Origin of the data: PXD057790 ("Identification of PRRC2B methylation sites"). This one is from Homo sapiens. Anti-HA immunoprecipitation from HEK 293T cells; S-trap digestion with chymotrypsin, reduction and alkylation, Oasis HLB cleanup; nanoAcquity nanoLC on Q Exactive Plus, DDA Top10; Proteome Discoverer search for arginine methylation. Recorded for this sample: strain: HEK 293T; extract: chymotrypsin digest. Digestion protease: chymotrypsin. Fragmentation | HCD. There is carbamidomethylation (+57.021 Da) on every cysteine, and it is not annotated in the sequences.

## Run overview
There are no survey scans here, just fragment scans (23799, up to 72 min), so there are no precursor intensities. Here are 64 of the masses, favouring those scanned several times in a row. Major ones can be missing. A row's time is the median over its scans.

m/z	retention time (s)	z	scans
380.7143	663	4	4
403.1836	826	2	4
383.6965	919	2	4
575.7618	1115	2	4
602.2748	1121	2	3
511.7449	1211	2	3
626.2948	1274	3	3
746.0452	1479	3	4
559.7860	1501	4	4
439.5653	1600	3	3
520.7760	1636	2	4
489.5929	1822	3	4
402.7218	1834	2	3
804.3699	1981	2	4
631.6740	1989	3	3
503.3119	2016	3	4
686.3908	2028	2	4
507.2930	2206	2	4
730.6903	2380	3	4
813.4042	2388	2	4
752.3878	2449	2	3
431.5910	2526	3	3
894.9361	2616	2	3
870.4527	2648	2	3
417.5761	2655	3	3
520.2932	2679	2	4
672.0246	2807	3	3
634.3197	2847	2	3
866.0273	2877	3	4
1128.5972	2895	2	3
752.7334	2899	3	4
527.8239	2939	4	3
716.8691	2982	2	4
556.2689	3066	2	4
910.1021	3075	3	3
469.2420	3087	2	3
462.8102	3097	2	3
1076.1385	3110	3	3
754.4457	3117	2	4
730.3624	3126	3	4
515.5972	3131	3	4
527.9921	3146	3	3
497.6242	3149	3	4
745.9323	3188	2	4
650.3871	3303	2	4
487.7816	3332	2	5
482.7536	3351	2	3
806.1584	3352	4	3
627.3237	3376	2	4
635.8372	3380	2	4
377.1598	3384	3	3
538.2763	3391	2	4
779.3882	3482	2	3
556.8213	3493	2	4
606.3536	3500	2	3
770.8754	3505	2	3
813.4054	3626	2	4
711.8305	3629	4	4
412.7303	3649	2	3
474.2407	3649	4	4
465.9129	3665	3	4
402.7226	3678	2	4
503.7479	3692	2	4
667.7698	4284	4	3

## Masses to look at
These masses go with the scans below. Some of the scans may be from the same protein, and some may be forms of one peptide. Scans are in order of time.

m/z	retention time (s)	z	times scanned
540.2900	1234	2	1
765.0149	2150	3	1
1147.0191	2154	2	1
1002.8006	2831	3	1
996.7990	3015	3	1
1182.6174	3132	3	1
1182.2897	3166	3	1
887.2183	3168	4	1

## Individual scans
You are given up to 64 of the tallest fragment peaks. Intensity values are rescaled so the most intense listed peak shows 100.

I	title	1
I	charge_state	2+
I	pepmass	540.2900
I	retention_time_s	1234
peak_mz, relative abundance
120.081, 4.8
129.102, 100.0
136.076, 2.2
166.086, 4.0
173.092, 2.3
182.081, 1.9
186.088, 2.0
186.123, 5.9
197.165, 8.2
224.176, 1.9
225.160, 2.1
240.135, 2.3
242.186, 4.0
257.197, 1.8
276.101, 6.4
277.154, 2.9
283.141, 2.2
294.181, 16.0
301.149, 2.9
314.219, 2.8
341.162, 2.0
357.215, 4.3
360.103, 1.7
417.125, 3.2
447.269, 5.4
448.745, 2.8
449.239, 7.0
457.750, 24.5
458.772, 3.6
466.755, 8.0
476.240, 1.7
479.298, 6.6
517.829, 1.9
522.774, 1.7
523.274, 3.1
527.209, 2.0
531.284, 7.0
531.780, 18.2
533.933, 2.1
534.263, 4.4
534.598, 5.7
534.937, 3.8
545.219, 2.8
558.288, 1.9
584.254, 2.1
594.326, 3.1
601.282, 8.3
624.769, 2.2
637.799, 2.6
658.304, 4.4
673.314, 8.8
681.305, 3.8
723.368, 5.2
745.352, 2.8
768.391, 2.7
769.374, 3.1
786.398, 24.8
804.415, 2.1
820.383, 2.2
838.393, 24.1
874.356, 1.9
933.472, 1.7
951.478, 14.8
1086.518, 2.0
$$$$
Rank 1: KIDEDGKKF
ID confidence: 99%
Protein: Eukaryotic translation initiation factor 3 subunit G (EIF3G, O75821)
Peak identities: y1 = 166.086 | y2 = 294.181 | y4 = 479.298 | y5 = 594.326 | y6 = 723.368 | y7 = 838.393 | y8 = 951.478 | y8^2 = 476.240 | b2 = 242.186 | b3 = 357.215 | b5 = 601.282 | b6 = 658.304 | b7 = 786.398 | b8^2 = 457.750 | y2-NH3 = 277.154 | y7-H2O = 820.383 | y8-H2O = 933.472 | b2-H2O = 224.176 | b2-NH3 = 225.160 | b5-NH3 = 584.254 | b7-H2O = 768.391 | b7-NH3 = 769.374 | b8-H2O^2 = 448.745 | b8-NH3^2 = 449.239 | precursor-H2O^2 = 531.284 | precursor-NH3^2 = 531.780 | int. GK = 186.123 | int. KK = 257.197 | int. DGK = 301.149 | int. GKK = 314.219 | int. DED = 360.103 | int. DEDG = 417.125 | immonium F = 120.081

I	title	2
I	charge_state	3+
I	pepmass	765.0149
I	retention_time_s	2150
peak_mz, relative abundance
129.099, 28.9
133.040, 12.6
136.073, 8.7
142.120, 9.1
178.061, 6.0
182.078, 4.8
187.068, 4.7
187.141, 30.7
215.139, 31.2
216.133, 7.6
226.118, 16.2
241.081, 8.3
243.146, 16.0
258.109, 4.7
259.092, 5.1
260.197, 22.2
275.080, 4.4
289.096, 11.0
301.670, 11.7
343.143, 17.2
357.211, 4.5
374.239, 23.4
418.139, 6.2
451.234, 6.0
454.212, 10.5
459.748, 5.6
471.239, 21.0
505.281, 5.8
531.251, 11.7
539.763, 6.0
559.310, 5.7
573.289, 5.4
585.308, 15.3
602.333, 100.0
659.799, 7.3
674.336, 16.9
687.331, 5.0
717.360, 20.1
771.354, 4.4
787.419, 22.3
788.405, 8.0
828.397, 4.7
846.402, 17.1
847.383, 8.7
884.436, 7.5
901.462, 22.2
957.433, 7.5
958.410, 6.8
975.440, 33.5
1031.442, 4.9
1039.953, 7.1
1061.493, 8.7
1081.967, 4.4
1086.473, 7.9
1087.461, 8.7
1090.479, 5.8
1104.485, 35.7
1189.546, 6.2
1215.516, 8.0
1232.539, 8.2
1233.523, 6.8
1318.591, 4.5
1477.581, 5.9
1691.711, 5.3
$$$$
Rank 1: ITSKEDLNCQEEEDPMNKL
ID confidence: 99%
Protein: Eukaryotic translation initiation factor 3 subunit G (EIF3G, O75821)
Peak identities: y2 = 260.197 | y3 = 374.239 | y4 = 505.281 | y5 = 602.333 | y5^2 = 301.670 | y6 = 717.360 | y7 = 846.402 | y8 = 975.440 | y9 = 1104.485 | y10 = 1232.539 | y17^2 = 1039.953 | y18^2 = 1090.479 | b2 = 215.139 | b5 = 559.310 | b6 = 674.336 | b7 = 787.419 | b8 = 901.462 | b8^2 = 451.234 | b9 = 1061.493 | b9^2 = 531.251 | b10 = 1189.546 | b11 = 1318.591 | b11^2 = 659.799 | b14 = 1691.711 | y3-NH3 = 357.211 | y5-NH3 = 585.308 | y7-H2O = 828.397 | y8-H2O = 957.433 | y8-NH3 = 958.410 | y9-H2O = 1086.473 | y9-NH3 = 1087.461 | y10-NH3 = 1215.516 | y17-NH3^2 = 1031.442 | y18-NH3^2 = 1081.967 | b8-NH3 = 884.436 | int. SK = 216.133 | int. EE-H2O = 241.081 | int. NK = 243.146 | int. QE = 258.109 | int. EE = 259.092 | int. NC = 275.080 | int. CQ = 289.096 | int. PMN = 343.143 | int. CQE = 418.139 | int. PMNK = 471.239

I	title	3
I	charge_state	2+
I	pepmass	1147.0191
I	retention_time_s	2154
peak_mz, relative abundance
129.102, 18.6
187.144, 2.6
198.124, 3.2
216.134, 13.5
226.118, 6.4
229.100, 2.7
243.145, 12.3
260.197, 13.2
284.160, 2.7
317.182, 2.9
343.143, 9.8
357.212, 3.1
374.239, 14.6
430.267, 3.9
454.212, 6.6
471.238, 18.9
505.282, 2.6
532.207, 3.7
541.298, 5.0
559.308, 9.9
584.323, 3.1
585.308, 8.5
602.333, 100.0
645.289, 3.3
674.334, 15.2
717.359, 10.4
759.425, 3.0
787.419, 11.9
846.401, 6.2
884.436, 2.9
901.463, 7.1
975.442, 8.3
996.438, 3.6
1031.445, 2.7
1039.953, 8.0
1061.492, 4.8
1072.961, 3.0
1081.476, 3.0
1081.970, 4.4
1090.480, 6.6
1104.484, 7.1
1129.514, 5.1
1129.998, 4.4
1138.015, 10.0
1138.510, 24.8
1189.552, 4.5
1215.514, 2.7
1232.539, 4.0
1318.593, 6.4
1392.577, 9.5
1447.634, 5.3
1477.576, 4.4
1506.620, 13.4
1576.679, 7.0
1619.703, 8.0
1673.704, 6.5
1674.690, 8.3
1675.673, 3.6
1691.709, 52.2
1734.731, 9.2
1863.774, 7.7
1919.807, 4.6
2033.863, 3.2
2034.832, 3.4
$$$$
The same neutral mass as scan 2, in a different charge state and at about the same time. Recurring here: that scan's y5, y6, y7, y8, y9, y10, y17^2 and y18^2.
Rank 1: ITSKEDLNCQEEEDPMNKL
ID confidence: 99%
Protein: Eukaryotic translation initiation factor 3 subunit G (EIF3G, O75821)
Peak identities: y2 = 260.197 | y3 = 374.239 | y4 = 505.282 | y5 = 602.333 | y6 = 717.359 | y7 = 846.401 | y8 = 975.442 | y9 = 1104.484 | y10 = 1232.539 | y11 = 1392.577 | y12 = 1506.620 | y13 = 1619.703 | y14 = 1734.731 | y15 = 1863.774 | y16^2 = 996.438 | y17^2 = 1039.953 | y18^2 = 1090.480 | b4 = 430.267 | b5 = 559.308 | b6 = 674.334 | b7 = 787.419 | b8 = 901.463 | b9 = 1061.492 | b10 = 1189.552 | b11 = 1318.593 | b12 = 1447.634 | b13 = 1576.679 | b14 = 1691.709 | b16 = 1919.807 | b18^2 = 1081.476 | y3-NH3 = 357.212 | y5-NH3 = 585.308 | y10-NH3 = 1215.514 | y17-NH3^2 = 1031.445 | y18-NH3^2 = 1081.970 | b3-H2O = 284.160 | b5-H2O = 541.298 | b8-NH3 = 884.436 | b14-H2O = 1673.704 | b14-NH3 = 1674.690 | b18-NH3^2 = 1072.961 | a2 = 187.144 | a7 = 759.425 | precursor-H2O^2 = 1138.015 | precursor-NH3^2 = 1138.510 | int. SK-H2O = 198.124 | int. SK = 216.134 | int. PM = 229.100 | int. NK = 243.145 | int. TSK = 317.182 | int. PMN = 343.143 | int. PMNK = 471.238

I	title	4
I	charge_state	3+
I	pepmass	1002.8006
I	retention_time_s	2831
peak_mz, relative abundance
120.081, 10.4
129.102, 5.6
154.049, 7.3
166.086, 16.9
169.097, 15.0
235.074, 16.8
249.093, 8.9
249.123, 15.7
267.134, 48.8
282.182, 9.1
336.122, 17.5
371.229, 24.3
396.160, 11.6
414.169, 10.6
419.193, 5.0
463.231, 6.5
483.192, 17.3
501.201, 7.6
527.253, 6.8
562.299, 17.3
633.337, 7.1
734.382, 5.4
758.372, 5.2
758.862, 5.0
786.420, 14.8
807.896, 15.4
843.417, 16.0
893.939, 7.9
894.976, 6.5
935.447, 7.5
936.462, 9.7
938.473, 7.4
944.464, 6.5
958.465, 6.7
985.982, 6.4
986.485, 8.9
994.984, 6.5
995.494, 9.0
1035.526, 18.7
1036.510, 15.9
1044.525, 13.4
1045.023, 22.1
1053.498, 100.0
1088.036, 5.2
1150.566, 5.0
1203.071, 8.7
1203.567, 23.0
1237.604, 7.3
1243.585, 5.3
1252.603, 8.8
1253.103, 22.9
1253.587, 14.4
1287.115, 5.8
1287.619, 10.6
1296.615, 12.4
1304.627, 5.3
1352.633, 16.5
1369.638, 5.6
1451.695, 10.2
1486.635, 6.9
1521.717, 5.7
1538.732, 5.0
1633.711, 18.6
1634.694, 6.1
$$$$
Rank 1: KKFGNSEFDPPGPNVATTTVSDDVSM[Oxidation]TF with an M+2 precursor
ID confidence: 99%
Protein: Eukaryotic translation initiation factor 3 subunit G (EIF3G, O75821)
Peak identities: y1 = 166.086 | y2 = 267.134 | y3 = 414.169 | y4 = 501.201 | b2^2 = 129.102 | b8 = 938.473 | b9 = 1053.498 | b9^2 = 527.253 | b10 = 1150.566 | b12 = 1304.627 | b14^2 = 758.372 | b15^2 = 807.896 | b16^2 = 843.417 | b17^2 = 893.939 | b18^2 = 944.464 | b19^2 = 994.984 | b20^2 = 1044.525 | b21^2 = 1088.036 | b23^2 = 1203.071 | b24^2 = 1252.603 | b26^2 = 1369.638 | y2-H2O = 249.123 | y3-H2O = 396.160 | y4-H2O = 483.192 | b18-H2O^2 = 935.447 | b19-H2O^2 = 985.982 | b19-NH3^2 = 986.485 | b20-H2O^2 = 1035.526 | b24-H2O^2 = 1243.585 | b25-H2O^2 = 1287.115 | int. SM[Oxidation] = 235.074 | int. SM[Oxidation]T = 336.122 | int. PPGPN = 463.231 | int. PPGPNV = 562.299 | immonium F = 120.081 | b19^2 iso1 = 995.494 | b20^2 iso1 = 1045.023 | b23^2 iso1 = 1203.567 | b24^2 iso1 = 1253.103 | b25-H2O^2 iso1 = 1287.619

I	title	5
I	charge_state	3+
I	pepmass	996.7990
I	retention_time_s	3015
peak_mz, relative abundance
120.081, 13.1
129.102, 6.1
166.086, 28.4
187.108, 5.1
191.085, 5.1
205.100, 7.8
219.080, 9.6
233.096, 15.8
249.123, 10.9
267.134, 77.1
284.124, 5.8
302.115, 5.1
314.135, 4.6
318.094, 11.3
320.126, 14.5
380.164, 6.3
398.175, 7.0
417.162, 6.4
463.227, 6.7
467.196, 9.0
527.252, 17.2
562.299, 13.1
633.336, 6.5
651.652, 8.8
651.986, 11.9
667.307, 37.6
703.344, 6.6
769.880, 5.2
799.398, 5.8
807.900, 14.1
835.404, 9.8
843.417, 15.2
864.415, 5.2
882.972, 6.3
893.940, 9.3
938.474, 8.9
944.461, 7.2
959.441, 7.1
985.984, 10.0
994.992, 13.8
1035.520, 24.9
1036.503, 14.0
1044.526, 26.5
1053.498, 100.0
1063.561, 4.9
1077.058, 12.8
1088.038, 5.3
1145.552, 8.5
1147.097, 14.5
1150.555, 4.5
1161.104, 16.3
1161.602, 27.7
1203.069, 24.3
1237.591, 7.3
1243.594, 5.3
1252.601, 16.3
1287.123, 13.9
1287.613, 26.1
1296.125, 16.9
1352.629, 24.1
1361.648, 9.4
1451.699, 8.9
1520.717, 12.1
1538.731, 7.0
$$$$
Rank 1: KKFGNSEFDPPGPNVATTTVSDDVSMTF
ID confidence: 99%
Protein: Eukaryotic translation initiation factor 3 subunit G (EIF3G, O75821)
Peak identities: y1 = 166.086 | y2 = 267.134 | y3 = 398.175 | b2^2 = 129.102 | b8 = 938.474 | b9 = 1053.498 | b9^2 = 527.252 | b10 = 1150.555 | b15^2 = 807.900 | b16^2 = 843.417 | b17^2 = 893.940 | b18^2 = 944.461 | b19^2 = 994.992 | b20^2 = 1044.526 | b21^2 = 1088.038 | b22^2 = 1145.552 | b23^2 = 1203.069 | b24^2 = 1252.601 | b25^2 = 1296.125 | b26^2 = 1361.648 | y2-H2O = 249.123 | y3-H2O = 380.164 | y4-H2O = 467.196 | b12-NH3 = 1287.613 | b19-H2O^2 = 985.984 | b20-H2O^2 = 1035.520 | b24-H2O^2 = 1243.594 | b25-H2O^2 = 1287.123 | b26-H2O^2 = 1352.629 | int. VS = 187.108 | int. SM-CO = 191.085 | int. MT-CO = 205.100 | int. SM = 219.080 | int. MT = 233.096 | int. SMT-H2O = 302.115 | int. SDD = 318.094 | int. SMT = 320.126 | int. VSDD = 417.162 | int. PPGPN = 463.227 | int. PPGPNV = 562.299 | immonium F = 120.081

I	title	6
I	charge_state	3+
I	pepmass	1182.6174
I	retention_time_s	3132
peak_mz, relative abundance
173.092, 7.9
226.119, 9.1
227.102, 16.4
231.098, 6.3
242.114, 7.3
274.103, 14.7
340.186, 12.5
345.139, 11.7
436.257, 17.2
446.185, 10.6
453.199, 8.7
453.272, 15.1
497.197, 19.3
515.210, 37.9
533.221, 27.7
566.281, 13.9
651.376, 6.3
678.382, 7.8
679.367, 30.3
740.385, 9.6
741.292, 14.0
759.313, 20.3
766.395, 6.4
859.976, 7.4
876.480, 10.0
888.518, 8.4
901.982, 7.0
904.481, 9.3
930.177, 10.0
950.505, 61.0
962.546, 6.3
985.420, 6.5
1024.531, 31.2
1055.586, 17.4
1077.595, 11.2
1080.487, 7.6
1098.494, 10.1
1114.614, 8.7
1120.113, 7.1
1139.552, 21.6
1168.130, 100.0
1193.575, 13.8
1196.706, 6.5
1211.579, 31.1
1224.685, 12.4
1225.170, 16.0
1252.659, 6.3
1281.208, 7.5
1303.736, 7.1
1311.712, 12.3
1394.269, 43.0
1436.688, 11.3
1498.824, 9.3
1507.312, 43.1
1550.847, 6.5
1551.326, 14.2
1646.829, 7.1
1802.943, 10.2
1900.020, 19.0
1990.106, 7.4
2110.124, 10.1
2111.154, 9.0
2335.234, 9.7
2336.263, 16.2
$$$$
Rank 1: ATGDTSPEPELLPGAPLPPPKEVIN[Deamidated]GNIKTVTEY
ID confidence: 90%
Protein: Eukaryotic translation initiation factor 3 subunit G (EIF3G, O75821)
Peak identities: y6 = 740.385 | y9 = 1024.531 | y10 = 1139.552 | y11 = 1252.659 | y16 = 1802.943 | y16^2 = 901.982 | y17 = 1900.020 | y17^2 = 950.505 | y19 = 2110.124 | y19^2 = 1055.586 | y22 = 2335.234 | y22^2 = 1168.130 | y23^2 = 1224.685 | y24^2 = 1281.208 | y26^2 = 1394.269 | y28^2 = 1507.312 | y29^2 = 1550.847 | b2 = 173.092 | b4 = 345.139 | b5 = 446.185 | b6 = 533.221 | b8 = 759.313 | b10 = 985.420 | b11 = 1098.494 | b12 = 1211.579 | b15 = 1436.688 | b17 = 1646.829 | y28-NH3^2 = 1498.824 | b6-H2O = 515.210 | b8-H2O = 741.292 | b11-H2O = 1080.487 | b12-H2O = 1193.575 | int. PGA = 226.119 | int. PE = 227.102 | int. TE = 231.098 | int. TGD = 274.103 | int. PEL = 340.186 | int. PGAPL = 436.257 | int. PEPE = 453.199 | int. PELL = 453.272 | int. PEPEL = 566.281 | int. PEPELL = 679.367

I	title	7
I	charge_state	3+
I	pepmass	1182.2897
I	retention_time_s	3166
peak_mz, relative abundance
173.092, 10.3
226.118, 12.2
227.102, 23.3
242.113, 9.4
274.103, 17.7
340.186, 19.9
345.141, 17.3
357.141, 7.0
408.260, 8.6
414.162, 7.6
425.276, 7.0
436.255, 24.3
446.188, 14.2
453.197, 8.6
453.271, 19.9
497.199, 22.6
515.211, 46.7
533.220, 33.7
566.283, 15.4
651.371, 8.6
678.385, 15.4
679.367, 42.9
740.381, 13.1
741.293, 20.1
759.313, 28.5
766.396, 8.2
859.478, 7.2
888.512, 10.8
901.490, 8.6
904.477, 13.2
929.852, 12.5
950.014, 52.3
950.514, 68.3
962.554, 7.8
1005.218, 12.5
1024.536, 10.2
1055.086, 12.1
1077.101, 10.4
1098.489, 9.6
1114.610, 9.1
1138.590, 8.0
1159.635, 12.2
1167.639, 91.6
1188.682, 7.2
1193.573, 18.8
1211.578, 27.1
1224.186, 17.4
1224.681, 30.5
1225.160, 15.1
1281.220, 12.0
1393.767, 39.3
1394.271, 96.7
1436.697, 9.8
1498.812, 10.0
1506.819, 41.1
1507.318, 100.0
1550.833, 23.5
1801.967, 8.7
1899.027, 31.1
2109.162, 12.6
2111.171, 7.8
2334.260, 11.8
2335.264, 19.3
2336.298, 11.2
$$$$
Relative to scan 6, the neutral mass is about 0.98 Da lighter. Recurring here: scan 6's b5, b6, b8, b11, b12, b15, y6 and y9. Shifted by that mass, divided by the ion's charge: that scan's y10 to 1138.590, y16 to 1801.967, y16^2 to 901.490, y17 to 1899.027, y17^2 to 950.014.
Rank 1: ATGDTSPEPELLPGAPLPPPKEVINGNIKTVTEY
ID confidence: 90%
Protein: Eukaryotic translation initiation factor 3 subunit G (EIF3G, O75821)
Peak identities: y6 = 740.381 | y9 = 1024.536 | y10 = 1138.590 | y16 = 1801.967 | y16^2 = 901.490 | y17 = 1899.027 | y17^2 = 950.014 | y19 = 2109.162 | y19^2 = 1055.086 | y22 = 2334.260 | y22^2 = 1167.639 | y23^2 = 1224.186 | y26^2 = 1393.767 | y28^2 = 1506.819 | b2 = 173.092 | b4 = 345.141 | b5 = 446.188 | b6 = 533.220 | b8 = 759.313 | b11 = 1098.489 | b12 = 1211.578 | b15 = 1436.697 | b6-H2O = 515.211 | b12-H2O = 1193.573 | int. PGA = 226.118 | int. PE = 227.102 | int. TGD = 274.103 | int. PEL = 340.186 | int. PGAPL = 436.255 | int. PEPE = 453.197 | int. PELL = 453.271 | int. PEPEL = 566.283 | int. PEPELL = 679.367 | y17^2 iso1 = 950.514 | y23^2 iso1 = 1224.681 | y26^2 iso1 = 1394.271 | y28^2 iso1 = 1507.318 | y22 iso1 = 2335.264

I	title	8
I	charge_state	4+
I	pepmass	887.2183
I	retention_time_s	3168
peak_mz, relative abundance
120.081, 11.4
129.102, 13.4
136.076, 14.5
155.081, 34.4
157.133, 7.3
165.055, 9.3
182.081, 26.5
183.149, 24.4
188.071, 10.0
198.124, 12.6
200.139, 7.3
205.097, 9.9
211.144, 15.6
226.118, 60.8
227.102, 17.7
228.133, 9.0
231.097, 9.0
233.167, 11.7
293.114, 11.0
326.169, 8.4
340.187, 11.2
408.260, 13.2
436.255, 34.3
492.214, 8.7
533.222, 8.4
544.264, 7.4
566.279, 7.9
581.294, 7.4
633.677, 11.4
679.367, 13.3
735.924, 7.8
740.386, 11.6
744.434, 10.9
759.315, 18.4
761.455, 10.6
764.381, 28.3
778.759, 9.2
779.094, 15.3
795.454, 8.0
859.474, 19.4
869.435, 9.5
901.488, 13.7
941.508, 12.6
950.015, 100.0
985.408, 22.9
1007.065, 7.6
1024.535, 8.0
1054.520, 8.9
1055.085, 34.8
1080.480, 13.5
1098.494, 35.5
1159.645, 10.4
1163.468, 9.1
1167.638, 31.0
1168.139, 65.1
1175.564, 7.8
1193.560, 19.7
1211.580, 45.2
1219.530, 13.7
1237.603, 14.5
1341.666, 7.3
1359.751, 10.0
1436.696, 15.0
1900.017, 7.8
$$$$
Rank 1: ATGDTSPEPELLPGAPLPPPKEVINGNIKTVTEY with an M+1 precursor
ID confidence: 90%
Protein: Eukaryotic translation initiation factor 3 subunit G (EIF3G, O75821)
Peak identities: y1 = 182.081 | y6 = 740.386 | y9 = 1024.535 | y16^2 = 901.488 | y17^2 = 950.015 | y17^3 = 633.677 | y19^2 = 1055.085 | y22^2 = 1167.638 | y22^3 = 778.759 | b6 = 533.222 | b8 = 759.315 | b10 = 985.408 | b11 = 1098.494 | b12 = 1211.580 | b15 = 1436.696 | y2-H2O = 293.114 | y17-NH3^2 = 941.508 | b2-H2O = 155.081 | b11-H2O = 1080.480 | b12-H2O = 1193.560 | int. LP-CO = 183.149 | int. IN-CO = 200.139 | int. LP = 211.144 | int. PGA = 226.118 | int. PE = 227.102 | int. IN = 228.133 | int. TE = 231.097 | int. PEL = 340.187 | int. PGAPL = 436.255 | int. PEPEL = 566.279 | int. PEPELL = 679.367 | immonium Y = 136.076 | y22^3 iso1 = 779.094 | y22^2 iso1 = 1168.139

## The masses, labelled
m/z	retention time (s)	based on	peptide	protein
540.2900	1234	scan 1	KIDEDGKKF	EIF3G
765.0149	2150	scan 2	ITSKEDLNCQEEEDPMNKL	EIF3G
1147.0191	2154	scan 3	ITSKEDLNCQEEEDPMNKL	EIF3G
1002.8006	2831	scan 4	KKFGNSEFDPPGPNVATTTVSDDVSM[Oxidation]TF with an M+2 precursor	EIF3G
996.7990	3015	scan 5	KKFGNSEFDPPGPNVATTTVSDDVSMTF	EIF3G
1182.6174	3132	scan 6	ATGDTSPEPELLPGAPLPPPKEVIN[Deamidated]GNIKTVTEY	EIF3G
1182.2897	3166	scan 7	ATGDTSPEPELLPGAPLPPPKEVINGNIKTVTEY	EIF3G
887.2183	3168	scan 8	ATGDTSPEPELLPGAPLPPPKEVINGNIKTVTEY with an M+1 precursor	EIF3G

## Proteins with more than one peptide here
- Scans 1, 2, 3, 4, 5, 6, 7 and 8: 4 peptides of Eukaryotic translation initiation factor 3 subunit G (EIF3G, O75821). These scans cover residues 37-79 and 103-149 of its 320 residues.